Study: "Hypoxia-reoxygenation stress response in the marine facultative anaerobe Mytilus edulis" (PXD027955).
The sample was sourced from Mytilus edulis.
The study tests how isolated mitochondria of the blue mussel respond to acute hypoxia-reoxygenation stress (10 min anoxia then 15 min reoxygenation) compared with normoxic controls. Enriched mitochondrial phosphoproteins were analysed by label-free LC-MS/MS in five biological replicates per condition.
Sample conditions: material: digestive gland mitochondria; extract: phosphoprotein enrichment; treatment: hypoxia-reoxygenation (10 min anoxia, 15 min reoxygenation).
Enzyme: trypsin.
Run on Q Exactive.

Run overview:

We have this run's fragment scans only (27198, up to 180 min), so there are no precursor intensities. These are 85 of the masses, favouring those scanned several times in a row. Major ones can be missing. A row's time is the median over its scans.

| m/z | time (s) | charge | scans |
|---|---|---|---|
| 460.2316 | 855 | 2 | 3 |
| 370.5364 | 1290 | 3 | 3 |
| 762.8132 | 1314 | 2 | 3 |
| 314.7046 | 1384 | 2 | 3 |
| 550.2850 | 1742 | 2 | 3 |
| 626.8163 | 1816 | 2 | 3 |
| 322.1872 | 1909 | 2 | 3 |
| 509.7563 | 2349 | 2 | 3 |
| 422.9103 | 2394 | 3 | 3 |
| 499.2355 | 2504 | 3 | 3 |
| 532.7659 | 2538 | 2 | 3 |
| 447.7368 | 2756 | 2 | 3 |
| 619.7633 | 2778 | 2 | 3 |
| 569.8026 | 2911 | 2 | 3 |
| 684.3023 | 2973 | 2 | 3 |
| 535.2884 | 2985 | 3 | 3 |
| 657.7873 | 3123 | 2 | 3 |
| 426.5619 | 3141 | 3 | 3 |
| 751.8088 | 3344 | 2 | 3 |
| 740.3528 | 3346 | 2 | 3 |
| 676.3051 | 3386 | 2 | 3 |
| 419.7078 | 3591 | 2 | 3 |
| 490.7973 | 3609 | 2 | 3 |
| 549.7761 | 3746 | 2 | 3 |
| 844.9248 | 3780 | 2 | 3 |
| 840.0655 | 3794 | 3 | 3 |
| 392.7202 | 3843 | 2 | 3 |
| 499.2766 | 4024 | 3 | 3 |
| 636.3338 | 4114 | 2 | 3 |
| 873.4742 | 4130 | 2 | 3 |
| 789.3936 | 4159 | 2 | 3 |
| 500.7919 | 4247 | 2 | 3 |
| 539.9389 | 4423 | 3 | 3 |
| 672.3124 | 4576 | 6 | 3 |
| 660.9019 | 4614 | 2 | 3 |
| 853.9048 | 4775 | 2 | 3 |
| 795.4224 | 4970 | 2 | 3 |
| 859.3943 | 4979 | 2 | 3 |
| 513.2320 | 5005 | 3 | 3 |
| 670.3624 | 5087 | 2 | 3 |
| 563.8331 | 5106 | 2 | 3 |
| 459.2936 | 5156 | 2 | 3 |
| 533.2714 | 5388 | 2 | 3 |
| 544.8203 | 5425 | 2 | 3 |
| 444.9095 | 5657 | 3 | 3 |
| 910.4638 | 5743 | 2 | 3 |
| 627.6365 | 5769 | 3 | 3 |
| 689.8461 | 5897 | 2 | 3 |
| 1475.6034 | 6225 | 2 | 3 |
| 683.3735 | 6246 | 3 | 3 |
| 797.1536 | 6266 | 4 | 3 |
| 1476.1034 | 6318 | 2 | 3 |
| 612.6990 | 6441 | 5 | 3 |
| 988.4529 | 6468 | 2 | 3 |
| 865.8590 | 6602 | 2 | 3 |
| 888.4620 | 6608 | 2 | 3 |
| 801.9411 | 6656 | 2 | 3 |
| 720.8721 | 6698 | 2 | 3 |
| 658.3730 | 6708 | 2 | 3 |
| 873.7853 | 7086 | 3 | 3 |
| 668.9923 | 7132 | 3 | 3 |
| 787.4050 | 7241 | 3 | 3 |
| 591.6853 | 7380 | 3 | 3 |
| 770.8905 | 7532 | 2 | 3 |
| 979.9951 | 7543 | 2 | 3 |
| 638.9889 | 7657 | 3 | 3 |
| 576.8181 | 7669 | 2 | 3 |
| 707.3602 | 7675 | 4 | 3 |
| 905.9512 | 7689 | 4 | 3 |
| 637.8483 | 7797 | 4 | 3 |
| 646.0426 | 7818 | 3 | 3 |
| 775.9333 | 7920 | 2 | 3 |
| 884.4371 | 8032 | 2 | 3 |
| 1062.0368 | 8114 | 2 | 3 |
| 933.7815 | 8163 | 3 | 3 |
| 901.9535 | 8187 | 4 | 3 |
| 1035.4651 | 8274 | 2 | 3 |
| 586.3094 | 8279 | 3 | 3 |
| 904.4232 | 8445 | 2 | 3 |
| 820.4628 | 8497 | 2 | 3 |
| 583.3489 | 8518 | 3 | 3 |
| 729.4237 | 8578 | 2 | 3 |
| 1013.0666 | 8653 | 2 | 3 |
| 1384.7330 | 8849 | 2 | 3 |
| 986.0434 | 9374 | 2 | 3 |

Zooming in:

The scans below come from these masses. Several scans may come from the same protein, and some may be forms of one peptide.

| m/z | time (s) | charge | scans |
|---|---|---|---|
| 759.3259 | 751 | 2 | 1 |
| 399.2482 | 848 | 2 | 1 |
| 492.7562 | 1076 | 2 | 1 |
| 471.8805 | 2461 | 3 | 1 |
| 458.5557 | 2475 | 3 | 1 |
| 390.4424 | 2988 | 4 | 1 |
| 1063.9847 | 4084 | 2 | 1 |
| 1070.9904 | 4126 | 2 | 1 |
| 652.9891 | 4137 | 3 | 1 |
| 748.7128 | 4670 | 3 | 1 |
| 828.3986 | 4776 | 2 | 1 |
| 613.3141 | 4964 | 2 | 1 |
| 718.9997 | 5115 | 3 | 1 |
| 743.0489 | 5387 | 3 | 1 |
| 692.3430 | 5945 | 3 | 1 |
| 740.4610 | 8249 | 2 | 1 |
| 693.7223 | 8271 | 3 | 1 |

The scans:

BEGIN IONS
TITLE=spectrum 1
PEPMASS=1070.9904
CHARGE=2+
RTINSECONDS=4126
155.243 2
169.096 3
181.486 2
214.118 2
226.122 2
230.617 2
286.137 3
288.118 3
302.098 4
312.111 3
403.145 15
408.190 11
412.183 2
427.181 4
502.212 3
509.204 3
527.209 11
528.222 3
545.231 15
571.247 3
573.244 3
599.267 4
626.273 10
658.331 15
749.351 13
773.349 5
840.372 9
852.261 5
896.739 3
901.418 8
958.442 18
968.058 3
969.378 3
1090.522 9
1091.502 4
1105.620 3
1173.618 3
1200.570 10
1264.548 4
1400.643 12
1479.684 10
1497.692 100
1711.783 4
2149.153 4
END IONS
Matched peaks: y(3)+ +C[+71.0371]SK at 408.190, y(5)+ +LH at 658.331, y(6)+ +D at 773.349, y(8)+ +GA at 901.418, y(9)+ +G at 958.442, y(11)+ +EL at 1200.570, y(13)+ +AE at 1400.643, y(14)+ +P at 1497.692, y(14)++ at 749.351, y(16)+ +DV at 1711.783, y(4)-NH3+ at 528.222, y(14)-H2O+ at 1479.684, b(3)-H2O+ at 226.122, b(5)-H2O+ at 412.183, b(6)-H2O+ at 527.209, b(7)-H2O+ at 626.273, internal PA at 169.096, internal TGE at 288.118, internal GED at 302.098, internal HC[+71.0371] at 312.111, internal TGED at 403.145, internal PAEE at 427.181
Best candidate: AATGEDVPAEELGGADLHC[+71.0371]SK 70%

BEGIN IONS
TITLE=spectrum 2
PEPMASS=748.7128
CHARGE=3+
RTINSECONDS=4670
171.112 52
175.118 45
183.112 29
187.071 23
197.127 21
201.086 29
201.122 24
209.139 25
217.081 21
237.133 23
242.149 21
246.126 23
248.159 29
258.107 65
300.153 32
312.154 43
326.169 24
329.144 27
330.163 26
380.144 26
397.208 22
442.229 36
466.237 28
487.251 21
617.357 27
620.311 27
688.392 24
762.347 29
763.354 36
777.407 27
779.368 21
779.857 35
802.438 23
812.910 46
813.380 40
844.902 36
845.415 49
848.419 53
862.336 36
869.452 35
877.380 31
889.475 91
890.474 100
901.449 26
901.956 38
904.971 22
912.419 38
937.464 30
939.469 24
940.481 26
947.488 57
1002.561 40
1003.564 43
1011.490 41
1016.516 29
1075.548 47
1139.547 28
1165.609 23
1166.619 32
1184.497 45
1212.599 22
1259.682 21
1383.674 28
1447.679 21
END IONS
Matched peaks: y(1)+ +R at 175.118, y(3)+ +YQ at 466.237, y(7)+ at 912.419, y(8)+ +V at 1011.490, y(9)+ +Q at 1139.547, y(12)+ +GNH at 1447.679, y(14)++ +LQ at 844.902, y(15)++ +L at 901.449, b(2)+ +LG at 171.112, b(3)+ +E at 300.153, b(5)+ +AA at 442.229, y(5)-CH4SO+ at 620.311, y(7)-CH4SO+ at 848.419, y(8)-CH4SO+ at 947.488, y(9)-CH4SO+ at 1075.548, y(10)-CH4SO+ at 1212.599, y(12)-CH4SO+ at 1383.674, y(13)-H2O++ at 779.368, y(13)-NH3++ at 779.857, y(14)-CH4SO++ at 812.910, y(15)-CH4SO++ at 869.452, b(16)-NH3++ at 845.415, internal GEA at 258.107, internal GEAA at 329.144, y(15)++ 13C at 901.956
Best candidate: LGEAALLQGNHQVVEM[+15.9949]AYQR selected as M+1 99%

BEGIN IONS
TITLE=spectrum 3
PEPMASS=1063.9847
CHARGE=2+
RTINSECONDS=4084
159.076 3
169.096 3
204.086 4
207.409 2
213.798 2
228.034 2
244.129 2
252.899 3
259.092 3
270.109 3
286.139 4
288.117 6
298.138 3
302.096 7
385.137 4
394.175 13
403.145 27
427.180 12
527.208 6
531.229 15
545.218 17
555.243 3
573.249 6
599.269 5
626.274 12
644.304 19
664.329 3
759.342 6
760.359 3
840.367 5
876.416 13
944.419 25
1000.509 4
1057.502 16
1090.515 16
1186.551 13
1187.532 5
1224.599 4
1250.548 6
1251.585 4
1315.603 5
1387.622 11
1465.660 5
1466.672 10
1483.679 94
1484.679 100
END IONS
Matched peaks: y(3)+ +C[+57.0215]SK at 394.175, y(4)+ +H at 531.229, y(6)+ +DL at 759.342, y(9)+ +GGA at 944.419, y(10)+ +L at 1057.502, y(11)+ +E at 1186.551, y(12)+ +E at 1315.603, b(3)+ +AAT at 244.129, b(6)+ +GED at 545.218, y(14)-NH3+ at 1466.672, b(6)-H2O+ at 527.208, b(7)-H2O+ at 626.274, b(16)-H2O+ at 1465.660, internal TG at 159.076, internal PA at 169.096, internal EE at 259.092, internal TGE-H2O at 270.109, internal TGE at 288.117, internal PAE at 298.138, internal GED at 302.096, internal TGED at 403.145, internal PAEE at 427.180
Best candidate: AATGEDVPAEELGGADLHC[+57.0215]SK 99%

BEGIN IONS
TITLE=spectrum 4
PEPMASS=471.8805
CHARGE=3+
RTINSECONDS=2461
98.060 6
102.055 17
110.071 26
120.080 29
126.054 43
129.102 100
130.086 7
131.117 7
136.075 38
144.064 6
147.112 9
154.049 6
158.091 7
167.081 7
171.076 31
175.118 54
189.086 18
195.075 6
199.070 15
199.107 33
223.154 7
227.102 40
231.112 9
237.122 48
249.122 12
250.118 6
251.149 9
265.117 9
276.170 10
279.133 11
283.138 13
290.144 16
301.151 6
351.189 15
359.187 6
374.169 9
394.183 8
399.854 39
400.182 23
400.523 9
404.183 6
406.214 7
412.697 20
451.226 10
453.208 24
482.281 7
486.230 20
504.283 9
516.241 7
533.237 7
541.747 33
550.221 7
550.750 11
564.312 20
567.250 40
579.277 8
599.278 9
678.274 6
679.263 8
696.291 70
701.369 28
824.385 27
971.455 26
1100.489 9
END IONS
Matched peaks: y(1)+ +R at 175.118, y(2)+ +D at 290.144, y(3)+ +Y at 453.208, y(4)+ +N at 567.250, y(5)+ +E at 696.291, y(6)+ +K at 824.385, y(6)++ at 412.697, y(7)+ +F at 971.455, y(7)++ at 486.230, y(8)+ +E at 1100.489, y(8)++ at 550.750, y(9)++ +P at 599.278, y(9)+++ at 399.854, y(1)-NH3+ at 158.091, y(4)-NH3+ at 550.221, y(5)-NH3+ at 679.263, y(6)-NH3++ at 404.183, y(8)-H2O++ at 541.747, b(2)-H2O+ at 199.070, a(1)+ at 102.055, a(2)+ at 189.086, internal PE-CO at 199.107, internal PE at 227.102, internal FK at 276.170, internal PEF at 374.169, Imm-F at 120.080, Imm-Y at 136.075
Best candidate: ESPEFKENYDR 99%

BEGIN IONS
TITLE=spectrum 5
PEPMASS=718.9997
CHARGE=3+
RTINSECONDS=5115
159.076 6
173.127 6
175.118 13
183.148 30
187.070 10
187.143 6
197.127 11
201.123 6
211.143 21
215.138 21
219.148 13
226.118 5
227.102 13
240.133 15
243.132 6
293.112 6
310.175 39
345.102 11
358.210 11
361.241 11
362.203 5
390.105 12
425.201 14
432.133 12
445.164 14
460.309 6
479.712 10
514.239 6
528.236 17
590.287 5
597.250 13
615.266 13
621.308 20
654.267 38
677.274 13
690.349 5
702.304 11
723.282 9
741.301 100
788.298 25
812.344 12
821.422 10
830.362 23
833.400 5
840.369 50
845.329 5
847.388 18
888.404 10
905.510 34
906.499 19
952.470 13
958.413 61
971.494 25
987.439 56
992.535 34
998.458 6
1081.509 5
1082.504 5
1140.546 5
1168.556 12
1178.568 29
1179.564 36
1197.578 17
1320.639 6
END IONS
Matched peaks: y(2)+ +YK at 310.175, y(3)+ +D at 425.201, y(5)+ +GD at 597.250, y(6)+ +G at 654.267, y(7)+ +S at 741.301, y(8)+ +V at 840.369, y(9)+ +F at 987.439, y(11)+ +PL at 1197.578, b(5)+ at 615.266, b(6)+ +S at 702.304, b(7)+ +Q at 830.362, b(8)+ +Q at 958.413, b(8)++ at 479.712, b(9)++ +P at 528.236, b(10)+ +L at 1168.556, y(7)-H2O+ at 723.282, y(10)-H2O+ at 1082.504, y(11)-H2O+ at 1179.564, y(11)-H2O++ at 590.287, b(7)-H2O+ at 812.344, internal PL-CO at 183.148, internal PL at 211.143, internal QP at 226.118, internal GGDD at 345.102, internal PLF at 358.210, internal C[+57.0215]FH at 445.164
Best candidate: GIC[+57.0215]FHSQQPLFVSGGDDYK 99%

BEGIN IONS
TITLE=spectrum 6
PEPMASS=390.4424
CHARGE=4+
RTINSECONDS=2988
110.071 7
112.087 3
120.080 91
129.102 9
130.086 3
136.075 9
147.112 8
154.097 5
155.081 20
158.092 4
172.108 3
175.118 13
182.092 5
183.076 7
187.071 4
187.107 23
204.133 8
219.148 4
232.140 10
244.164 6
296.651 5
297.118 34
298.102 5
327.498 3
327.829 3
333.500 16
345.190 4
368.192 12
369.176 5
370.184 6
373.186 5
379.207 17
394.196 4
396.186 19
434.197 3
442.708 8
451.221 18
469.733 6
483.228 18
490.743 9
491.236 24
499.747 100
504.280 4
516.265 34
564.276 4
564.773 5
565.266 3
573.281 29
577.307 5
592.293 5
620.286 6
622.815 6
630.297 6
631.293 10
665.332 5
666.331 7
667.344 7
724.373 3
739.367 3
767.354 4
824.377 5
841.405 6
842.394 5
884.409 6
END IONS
Matched peaks: y(1)+ +R at 175.118, y(2)+ +G at 232.140, y(3)+ +F at 379.207, y(4)+ +H at 516.265, y(5)+ +D at 631.293, y(6)++ +R at 394.196, y(7)++ +N at 451.221, y(8)++ +P at 499.747, y(8)+++ at 333.500, y(9)++ +F at 573.281, y(10)++ +V at 622.815, y(1)-NH3+ at 158.092, y(7)-NH3+ at 884.409, y(7)-NH3++ at 442.708, y(8)-H2O++ at 490.743, y(8)-NH3++ at 491.236, y(9)-H2O++ at 564.276, y(9)-NH3++ at 564.773, b(2)-H2O+ at 182.092, b(2)-NH3+ at 183.076, b(3)-H2O+ at 297.118, b(3)-NH3+ at 298.102, b(4)-H2O+ at 396.186, a(2)+ at 172.108, internal AD at 187.071, internal PNRD at 483.228, internal PNRDH at 620.286, internal PNRDHF at 767.354, Imm-H at 110.071, Imm-R-NH3 at 112.087, Imm-F at 120.080
Best candidate: QADVFPNRDHFGR 99%

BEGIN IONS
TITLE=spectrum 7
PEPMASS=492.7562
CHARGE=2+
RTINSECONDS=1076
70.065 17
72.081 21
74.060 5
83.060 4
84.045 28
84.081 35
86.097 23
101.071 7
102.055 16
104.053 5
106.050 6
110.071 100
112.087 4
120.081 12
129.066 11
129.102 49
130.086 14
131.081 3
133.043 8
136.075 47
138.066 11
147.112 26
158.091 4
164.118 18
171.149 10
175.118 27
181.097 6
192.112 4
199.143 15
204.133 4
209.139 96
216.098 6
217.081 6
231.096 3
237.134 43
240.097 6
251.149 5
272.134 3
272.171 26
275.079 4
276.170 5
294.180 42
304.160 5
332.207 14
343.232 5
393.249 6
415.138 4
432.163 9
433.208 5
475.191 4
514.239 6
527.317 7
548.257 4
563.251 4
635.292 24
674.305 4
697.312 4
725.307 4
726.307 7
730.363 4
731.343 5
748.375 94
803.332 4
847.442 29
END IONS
Matched peaks: y(1)+ +R at 175.118, y(4)+ +VC[+57.0215]N at 548.257, y(5)+ +S at 635.292, y(6)+ +I at 748.375, y(7)+ +V at 847.442, b(2)+ +HV at 237.134, y(1)-NH3+ at 158.091, y(2)-NH3+ at 272.134, y(3)-NH3+ at 432.163, y(6)-H2O+ at 730.363, y(6)-NH3+ at 731.343, b(3)-H2O+ at 332.207, a(2)+ at 209.139, internal C[+57.0215]N at 275.079, Imm-V at 72.081, Imm-L/I at 86.097, Imm-H at 110.071, Imm-R-NH3 at 112.087, Imm-C(cam) at 133.043
Best candidate: HVISVC[+57.0215]NR 99%

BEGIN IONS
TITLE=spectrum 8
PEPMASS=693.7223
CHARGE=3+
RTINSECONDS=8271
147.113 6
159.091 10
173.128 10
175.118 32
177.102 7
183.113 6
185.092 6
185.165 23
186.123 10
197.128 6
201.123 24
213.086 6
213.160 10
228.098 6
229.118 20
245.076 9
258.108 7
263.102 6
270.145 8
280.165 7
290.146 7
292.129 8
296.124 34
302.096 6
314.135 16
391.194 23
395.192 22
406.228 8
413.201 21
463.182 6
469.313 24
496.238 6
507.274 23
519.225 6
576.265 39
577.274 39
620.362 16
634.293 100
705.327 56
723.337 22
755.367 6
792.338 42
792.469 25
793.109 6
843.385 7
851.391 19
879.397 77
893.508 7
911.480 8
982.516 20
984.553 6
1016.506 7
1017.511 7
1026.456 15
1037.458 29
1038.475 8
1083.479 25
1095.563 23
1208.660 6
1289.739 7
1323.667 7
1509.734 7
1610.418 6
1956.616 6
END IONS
Matched peaks: y(1)+ +K at 147.113, y(4)+ +TTG at 406.228, y(5)+ +T at 507.274, y(6)+ +L at 620.362, y(8)+ +YQ at 911.480, y(9)+ +A at 982.516, b(2)+ +LS at 201.123, y(2)-H2O+ at 186.123, b(2)-H2O+ at 183.113, b(3)-H2O+ at 270.145, a(2)+ at 173.128
Best candidate: LSSLVQQLQVAYQLTTTGK selected as M+1 90%

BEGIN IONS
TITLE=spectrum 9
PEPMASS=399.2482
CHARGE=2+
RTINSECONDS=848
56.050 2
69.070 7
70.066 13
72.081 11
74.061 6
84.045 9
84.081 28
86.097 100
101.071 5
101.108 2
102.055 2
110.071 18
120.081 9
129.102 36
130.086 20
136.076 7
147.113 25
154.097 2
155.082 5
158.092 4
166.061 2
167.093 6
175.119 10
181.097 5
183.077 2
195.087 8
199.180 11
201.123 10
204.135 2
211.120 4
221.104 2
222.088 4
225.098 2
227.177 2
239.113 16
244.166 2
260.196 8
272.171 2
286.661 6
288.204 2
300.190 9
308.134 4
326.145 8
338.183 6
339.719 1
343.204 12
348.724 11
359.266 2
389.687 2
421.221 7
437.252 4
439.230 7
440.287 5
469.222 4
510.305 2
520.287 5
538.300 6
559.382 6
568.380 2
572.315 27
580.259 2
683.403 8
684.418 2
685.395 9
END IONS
Matched peaks: y(1)+ +K at 147.113, y(2)+ +I at 260.196, y(3)+ +V at 359.266, y(5)+ +SI at 559.382, y(6)++ +H at 348.724, b(2)+ +TH at 239.113, b(3)+ +S at 326.145, b(4)+ +I at 439.230, b(5)+ +V at 538.300, y(1)-H2O+ at 129.102, y(1)-NH3+ at 130.086, y(6)-H2O++ at 339.719, b(2)-H2O+ at 221.104, b(3)-H2O+ at 308.134, b(4)-H2O+ at 421.221, b(5)-H2O+ at 520.287, a(1)+ at 74.061, a(2)+ at 211.120, a(5)+ at 510.305, internal SI at 201.123, internal HS at 225.098, internal SIV at 300.190, internal HSI at 338.183, internal HSIV at 437.252, Imm-V at 72.081, Imm-K-NH3 at 84.081, Imm-L/I at 86.097, Imm-K at 101.108, Imm-H at 110.071
Best candidate: THSIVIK 99%

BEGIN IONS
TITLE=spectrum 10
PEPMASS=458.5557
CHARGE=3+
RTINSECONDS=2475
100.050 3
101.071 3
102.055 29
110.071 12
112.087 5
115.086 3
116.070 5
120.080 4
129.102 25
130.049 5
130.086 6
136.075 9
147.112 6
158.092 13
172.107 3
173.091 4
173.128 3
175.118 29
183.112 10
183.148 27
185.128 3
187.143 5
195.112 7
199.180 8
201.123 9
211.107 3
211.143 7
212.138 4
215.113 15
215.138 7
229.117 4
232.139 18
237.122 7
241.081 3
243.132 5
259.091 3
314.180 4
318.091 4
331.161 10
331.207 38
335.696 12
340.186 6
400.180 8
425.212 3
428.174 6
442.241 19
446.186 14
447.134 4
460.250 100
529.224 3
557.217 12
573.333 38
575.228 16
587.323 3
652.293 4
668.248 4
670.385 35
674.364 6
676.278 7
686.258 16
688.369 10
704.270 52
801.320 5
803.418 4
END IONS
Matched peaks: y(1)+ +R at 175.118, y(2)+ +G at 232.139, y(3)+ +V at 331.207, y(4)+ +E at 460.250, y(5)+ +I at 573.333, y(6)+ +P at 670.385, y(6)++ at 335.696, b(3)+ +KSD at 331.161, b(4)+ +D at 446.186, b(5)+ +E at 575.228, b(6)+ +E at 704.270, b(7)+ +P at 801.320, y(1)-NH3+ at 158.092, y(2)-NH3+ at 215.113, y(3)-NH3+ at 314.180, y(4)-H2O+ at 442.241, b(4)-H2O+ at 428.174, b(5)-H2O+ at 557.217, b(6)-H2O+ at 686.258, a(6)+ at 676.278, internal PI-CO at 183.148, internal EV-CO at 201.123, internal EV-H2O at 211.107, internal PI at 211.143, internal IE-CO at 215.138, internal EV at 229.117, internal EE-H2O at 241.081, internal IE at 243.132, internal EE at 259.091, internal SDD at 318.091, internal EPI at 340.186, internal SDDE at 447.134, Imm-E at 102.055, Imm-R-NH3 at 112.087
Best candidate: KSDDEEPIEVGR 99%

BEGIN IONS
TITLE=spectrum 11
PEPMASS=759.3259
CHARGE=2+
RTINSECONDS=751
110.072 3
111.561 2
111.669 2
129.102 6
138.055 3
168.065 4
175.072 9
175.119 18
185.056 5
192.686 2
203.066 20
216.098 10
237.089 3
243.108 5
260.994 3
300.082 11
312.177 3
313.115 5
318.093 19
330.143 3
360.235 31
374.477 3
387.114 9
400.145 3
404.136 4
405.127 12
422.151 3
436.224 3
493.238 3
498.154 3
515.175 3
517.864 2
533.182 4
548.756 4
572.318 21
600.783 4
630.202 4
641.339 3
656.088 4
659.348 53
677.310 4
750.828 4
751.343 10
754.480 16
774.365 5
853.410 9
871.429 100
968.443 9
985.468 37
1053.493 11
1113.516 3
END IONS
Matched peaks: y(1)+ +R at 175.119, y(3)+ +GK at 360.235, y(5)+ +PD at 572.318, y(6)+ +S at 659.348, y(7)+ +D at 774.365, y(8)+ +P at 871.429, y(8)++ at 436.224, y(9)+ +N at 985.468, y(9)++ at 493.238, y(10)+ +Q at 1113.516, y(11)++ +S at 600.783, b(2)+ +DS at 203.066, b(3)+ +D at 318.093, b(4)+ +S at 405.127, b(5)+ +Q at 533.182, y(6)-H2O+ at 641.339, y(8)-H2O+ at 853.410, y(9)-NH3+ at 968.443, y(10)-NH3++ at 548.756, b(2)-H2O+ at 185.056, b(3)-H2O+ at 300.082, b(4)-H2O+ at 387.114, b(5)-H2O+ at 515.175, b(6)-NH3+ at 630.202, a(2)+ at 175.072, internal SQ at 216.098, internal QN at 243.108, internal SQN at 330.143
Best candidate: DSDSQNPDSPDGKR 99%

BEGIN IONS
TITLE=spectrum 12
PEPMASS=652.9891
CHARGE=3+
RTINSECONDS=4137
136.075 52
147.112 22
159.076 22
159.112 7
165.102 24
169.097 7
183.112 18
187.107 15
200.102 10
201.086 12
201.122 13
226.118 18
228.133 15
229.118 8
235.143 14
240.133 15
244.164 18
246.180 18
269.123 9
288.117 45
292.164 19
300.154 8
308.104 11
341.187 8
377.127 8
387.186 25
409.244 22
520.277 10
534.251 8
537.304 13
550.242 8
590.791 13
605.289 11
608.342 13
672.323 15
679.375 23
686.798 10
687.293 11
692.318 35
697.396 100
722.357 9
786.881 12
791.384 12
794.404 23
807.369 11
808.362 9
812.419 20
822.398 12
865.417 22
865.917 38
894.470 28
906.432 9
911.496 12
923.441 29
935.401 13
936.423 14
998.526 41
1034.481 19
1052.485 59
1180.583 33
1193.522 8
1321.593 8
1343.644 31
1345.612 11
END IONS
Matched peaks: y(1)+ +K at 147.112, y(2)+ +V at 246.180, y(3)+ +Y at 409.244, y(4)+ +Q at 537.304, y(5)+ +A at 608.342, y(6)+ +A at 679.375, y(7)+ +D at 794.404, y(8)+ +E at 923.441, y(9)+ +E at 1052.485, y(10)+ +K at 1180.583, y(10)++ at 590.791, y(11)+ +Y at 1343.644, y(11)++ at 672.323, y(15)++ at 865.417, b(3)+ +GAV at 228.133, y(4)-NH3+ at 520.277, y(9)-H2O+ at 1034.481, internal SAE at 288.117, internal AEV at 300.154, internal KEE at 387.186, Imm-Y at 136.075, y(15)++ 13C at 865.917
Best candidate: GAVSAEVYKEEDAAQYVK 99%

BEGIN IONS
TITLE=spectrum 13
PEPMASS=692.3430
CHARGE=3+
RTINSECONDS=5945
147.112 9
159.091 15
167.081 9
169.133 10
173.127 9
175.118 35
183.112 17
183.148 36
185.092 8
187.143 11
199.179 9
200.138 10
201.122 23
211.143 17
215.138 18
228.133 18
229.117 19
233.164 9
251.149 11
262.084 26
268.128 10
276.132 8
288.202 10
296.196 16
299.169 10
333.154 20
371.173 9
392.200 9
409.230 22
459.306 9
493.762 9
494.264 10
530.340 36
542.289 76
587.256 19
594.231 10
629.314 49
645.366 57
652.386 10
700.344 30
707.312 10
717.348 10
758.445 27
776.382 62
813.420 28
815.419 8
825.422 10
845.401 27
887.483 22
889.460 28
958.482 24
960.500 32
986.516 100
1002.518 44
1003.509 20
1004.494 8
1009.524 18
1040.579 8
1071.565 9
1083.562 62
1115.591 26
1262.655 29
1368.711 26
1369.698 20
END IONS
Matched peaks: y(1)+ +R at 175.118, y(3)+ +PH at 409.230, y(5)+ +GY at 629.314, y(6)+ +F at 776.382, y(7)+ +L at 889.460, y(8)+ +P at 986.516, y(8)++ at 493.762, y(9)+ +P at 1083.562, y(9)++ at 542.289, y(12)+ +PST at 1368.711, b(2)+ +TC[+57.0215] at 262.084, b(5)+ +FQG at 594.231, b(6)+ +I at 707.312, y(3)-NH3+ at 392.200, y(15)-NH3++ at 825.422, internal QGI at 299.169, internal FQG at 333.154, y(8)++ 13C at 494.264
Best candidate: TC[+57.0215]FQGIPSTPPLFGYPHR 99%

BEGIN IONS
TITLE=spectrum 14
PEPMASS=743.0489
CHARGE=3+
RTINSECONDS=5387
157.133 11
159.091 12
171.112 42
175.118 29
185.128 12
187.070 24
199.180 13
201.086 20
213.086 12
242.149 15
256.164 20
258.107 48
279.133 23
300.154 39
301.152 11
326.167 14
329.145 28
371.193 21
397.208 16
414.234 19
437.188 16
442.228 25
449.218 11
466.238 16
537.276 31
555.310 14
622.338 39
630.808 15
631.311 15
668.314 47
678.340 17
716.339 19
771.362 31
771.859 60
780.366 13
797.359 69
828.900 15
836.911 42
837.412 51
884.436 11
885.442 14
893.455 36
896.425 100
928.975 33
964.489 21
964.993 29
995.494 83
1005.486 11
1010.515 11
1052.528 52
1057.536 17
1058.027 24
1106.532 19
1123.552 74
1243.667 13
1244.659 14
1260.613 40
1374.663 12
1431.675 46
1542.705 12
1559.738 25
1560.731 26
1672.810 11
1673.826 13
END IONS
Matched peaks: y(1)+ +R at 175.118, y(3)+ +YQ at 466.238, y(4)+ +A at 537.276, y(5)+ +M at 668.314, y(6)+ +E at 797.359, y(7)+ +V at 896.425, y(8)+ +V at 995.494, y(9)+ +Q at 1123.552, y(10)+ +H at 1260.613, y(10)++ at 630.808, y(11)+ +N at 1374.663, y(12)+ +G at 1431.675, y(12)++ at 716.339, y(13)+ +Q at 1559.738, y(13)++ at 780.366, y(14)+ +L at 1672.810, y(14)++ at 836.911, y(15)++ +L at 893.455, y(16)++ +A at 928.975, y(17)++ +A at 964.489, b(2)+ +LG at 171.112, b(3)+ +E at 300.154, b(4)+ +A at 371.193, b(5)+ +A at 442.228, b(6)+ +L at 555.310, y(9)-NH3+ at 1106.532, y(13)-NH3+ at 1542.705, y(13)-H2O++ at 771.362, y(13)-NH3++ at 771.859, b(16)-NH3+ at 1673.826, b(16)-NH3++ at 837.412, a(5)+ at 414.234, internal AL-CO at 157.133, internal AL at 185.128, internal GE at 187.070, internal EA at 201.086, internal LQ at 242.149, internal AAL at 256.164, internal GEA at 258.107, internal GEAA at 329.145, internal QGNH at 437.188, y(10)++ 13C at 631.311, y(17)++ 13C at 964.993, y(13)+ 13C at 1560.731
Best candidate: LGEAALLQGNHQVVEMAYQR 99%

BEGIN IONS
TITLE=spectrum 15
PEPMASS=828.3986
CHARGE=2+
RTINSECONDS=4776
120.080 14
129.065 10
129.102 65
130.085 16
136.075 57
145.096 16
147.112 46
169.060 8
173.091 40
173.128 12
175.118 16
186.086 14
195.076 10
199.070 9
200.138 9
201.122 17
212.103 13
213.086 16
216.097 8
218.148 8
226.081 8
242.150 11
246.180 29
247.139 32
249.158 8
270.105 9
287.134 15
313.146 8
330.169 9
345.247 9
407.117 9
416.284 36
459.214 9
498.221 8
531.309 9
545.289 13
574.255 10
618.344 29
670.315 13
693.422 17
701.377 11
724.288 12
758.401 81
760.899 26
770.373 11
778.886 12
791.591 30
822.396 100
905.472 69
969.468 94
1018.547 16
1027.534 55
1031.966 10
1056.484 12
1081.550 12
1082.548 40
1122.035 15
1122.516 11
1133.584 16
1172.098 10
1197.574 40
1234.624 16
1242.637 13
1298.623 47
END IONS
Matched peaks: y(1)+ +K at 147.112, y(2)+ +V at 246.180, y(3)+ +V at 345.247, y(4)+ +A at 416.284, y(5)+ +D at 531.309, y(6)+ +S at 618.344, y(8)+ +GM[+15.9949] at 822.396, y(9)+ +F at 969.468, y(10)+ +L at 1082.548, y(11)+ +D at 1197.574, y(12)+ +T at 1298.623, b(2)+ +AT at 173.091, b(5)+ +GQT at 459.214, y(1)-H2O+ at 129.102, y(1)-NH3+ at 130.085, y(7)-CH4SO+ at 701.377, y(8)-CH4SO+ at 758.401, y(9)-CH4SO+ at 905.472, y(10)-CH4SO+ at 1018.547, y(11)-CH4SO+ at 1133.584, y(12)-CH4SO+ at 1234.624, b(3)-H2O+ at 212.103, a(2)+ at 145.096, internal GQ at 186.086, internal TGQ at 287.134, Imm-F at 120.080
Best candidate: ATGQTDLFGM[+15.9949]SDAVVK 99%

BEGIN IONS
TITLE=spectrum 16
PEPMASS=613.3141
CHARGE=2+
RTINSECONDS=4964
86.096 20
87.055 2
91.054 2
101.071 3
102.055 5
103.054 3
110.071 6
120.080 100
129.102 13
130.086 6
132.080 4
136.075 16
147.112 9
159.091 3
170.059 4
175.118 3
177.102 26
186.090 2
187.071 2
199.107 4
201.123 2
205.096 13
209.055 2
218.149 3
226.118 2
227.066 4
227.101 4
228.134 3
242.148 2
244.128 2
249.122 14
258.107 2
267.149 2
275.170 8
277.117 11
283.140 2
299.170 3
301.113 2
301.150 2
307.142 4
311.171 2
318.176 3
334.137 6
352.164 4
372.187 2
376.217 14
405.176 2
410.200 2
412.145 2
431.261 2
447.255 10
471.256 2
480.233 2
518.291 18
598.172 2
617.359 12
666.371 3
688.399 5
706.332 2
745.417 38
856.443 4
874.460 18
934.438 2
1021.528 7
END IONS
Matched peaks: y(1)+ +K at 147.112, y(2)+ +A at 218.149, y(3)+ +G at 275.170, y(4)+ +T at 376.217, y(5)+ +A at 447.255, y(6)+ +A at 518.291, y(7)+ +V at 617.359, y(8)+ +A at 688.399, y(9)+ +G at 745.417, y(10)+ +E at 874.460, y(11)+ +F at 1021.528, b(2)+ +GF at 205.096, b(3)+ +F at 352.164, y(1)-H2O+ at 129.102, y(1)-NH3+ at 130.086, y(2)-NH3+ at 201.123, y(10)-H2O+ at 856.443, a(2)+ at 177.102, internal EG at 187.071, internal AAT-H2O at 226.118, internal GAV at 228.134, internal AVA at 242.148, internal AAT at 244.128, internal FE-CO at 249.122, internal EGA at 258.107, internal FE at 277.117, internal GAVA at 299.170, internal AATG at 301.150, internal FEG at 334.137, internal FEGA at 405.176, Imm-E at 102.055, Imm-F at 120.080
Best candidate: GFFEGAVAATGAK 99%

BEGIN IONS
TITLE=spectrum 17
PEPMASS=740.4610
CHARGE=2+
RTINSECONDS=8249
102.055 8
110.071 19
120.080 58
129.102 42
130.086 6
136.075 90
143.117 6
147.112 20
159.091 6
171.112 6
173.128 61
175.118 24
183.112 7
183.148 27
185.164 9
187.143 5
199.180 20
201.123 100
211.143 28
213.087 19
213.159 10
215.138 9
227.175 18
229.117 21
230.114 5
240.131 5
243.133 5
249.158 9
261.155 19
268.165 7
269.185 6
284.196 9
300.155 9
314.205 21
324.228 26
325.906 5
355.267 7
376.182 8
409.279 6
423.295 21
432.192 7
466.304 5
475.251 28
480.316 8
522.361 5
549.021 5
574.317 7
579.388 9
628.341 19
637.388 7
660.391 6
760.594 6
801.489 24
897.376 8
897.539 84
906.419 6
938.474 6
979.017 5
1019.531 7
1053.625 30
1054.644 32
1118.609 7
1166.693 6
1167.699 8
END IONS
Matched peaks: y(1)+ +K at 147.112, y(2)+ +N at 261.155, y(3)+ +D at 376.182, y(4)+ +V at 475.251, y(5)+ +V at 574.317, y(8)+ +PLL at 897.539, y(10)+ +GV at 1053.625, b(2)+ +SI at 201.123, b(3)+ +L at 314.205, y(1)-H2O+ at 129.102, y(1)-NH3+ at 130.086, b(2)-H2O+ at 183.112, b(4)-H2O+ at 409.279, b(5)-H2O+ at 466.304, a(2)+ at 173.128, internal LLG at 284.196, internal PLL at 324.228, internal VPLL at 423.295, internal PLLVV at 522.361, internal PLLVVD at 637.388
Best candidate: SILLGVPLLVVDNK 99%

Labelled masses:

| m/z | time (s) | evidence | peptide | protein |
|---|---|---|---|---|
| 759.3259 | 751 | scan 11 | DSDSQNPDSPDGKR | Coatomer subunit alpha (A0A8S3T263) |
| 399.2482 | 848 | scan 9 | THSIVIK | Coatomer subunit alpha (A0A8S3T263) |
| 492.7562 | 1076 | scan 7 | HVISVC[+57.0215]NR | Coatomer subunit alpha (A0A8S3T263) |
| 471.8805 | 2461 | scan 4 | ESPEFKENYDR | methylcrotonoyl-CoA carboxylase (A0A8S3RI43) |
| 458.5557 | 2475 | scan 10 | KSDDEEPIEVGR | PRKAR (A0A8S3SAD6) |
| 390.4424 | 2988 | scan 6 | QADVFPNRDHFGR | methylcrotonoyl-CoA carboxylase (A0A8S3RI43) |
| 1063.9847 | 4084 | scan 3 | AATGEDVPAEELGGADLHC[+57.0215]SK | methylcrotonoyl-CoA carboxylase (A0A8S3RI43) |
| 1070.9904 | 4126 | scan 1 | AATGEDVPAEELGGADLHC[+71.0371]SK (uncertain) | methylcrotonoyl-CoA carboxylase (A0A8S3RI43), if the peptide is right |
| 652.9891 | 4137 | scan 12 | GAVSAEVYKEEDAAQYVK | PRKAR (A0A8S3SAD6) |
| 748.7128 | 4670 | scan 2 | LGEAALLQGNHQVVEM[+15.9949]AYQR selected as M+1 | Coatomer subunit alpha (A0A8S3T263) |
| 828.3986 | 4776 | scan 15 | ATGQTDLFGM[+15.9949]SDAVVK | Coatomer subunit alpha (A0A8S3T263) |
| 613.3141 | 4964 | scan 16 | GFFEGAVAATGAK | Coatomer subunit alpha (A0A8S3T263) |
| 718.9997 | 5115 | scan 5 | GIC[+57.0215]FHSQQPLFVSGGDDYK | Coatomer subunit alpha (A0A8S3T263) |
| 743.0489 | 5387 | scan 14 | LGEAALLQGNHQVVEMAYQR | Coatomer subunit alpha (A0A8S3T263) |
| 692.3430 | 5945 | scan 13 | TC[+57.0215]FQGIPSTPPLFGYPHR | Coatomer subunit alpha (A0A8S3T263) |
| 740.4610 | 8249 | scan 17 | SILLGVPLLVVDNK | Coatomer subunit alpha (A0A8S3T263) |
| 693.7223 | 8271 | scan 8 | LSSLVQQLQVAYQLTTTGK selected as M+1 | Coatomer subunit alpha (A0A8S3T263) |

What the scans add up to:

- Scans 2, 5, 7, 8, 9, 11, 13, 14, 15, 16 and 17: 10 peptides of Coatomer subunit alpha (MEDL_38556, A0A8S3T263). These scans cover residues 56-74, 185-200, 401-414, 434-440, 511-518, 679-698, 817-829, 969-986, 1004-1022 and 1032-1045 of its 1225 residues.
- Scans 3, 4 and 6: 3 peptides of methylcrotonoyl-CoA carboxylase (MEDL_20769, A0A8S3RI43). These scans cover residues 40-50, 183-195 and 251-271 of its 295 residues. Scan 1 may belong here too.
- Scans 10 and 12: 2 peptides of PRKAR (MEDL_32287, A0A8S3SAD6). These scans cover residues 83-100 and 197-208 of its 351 residues.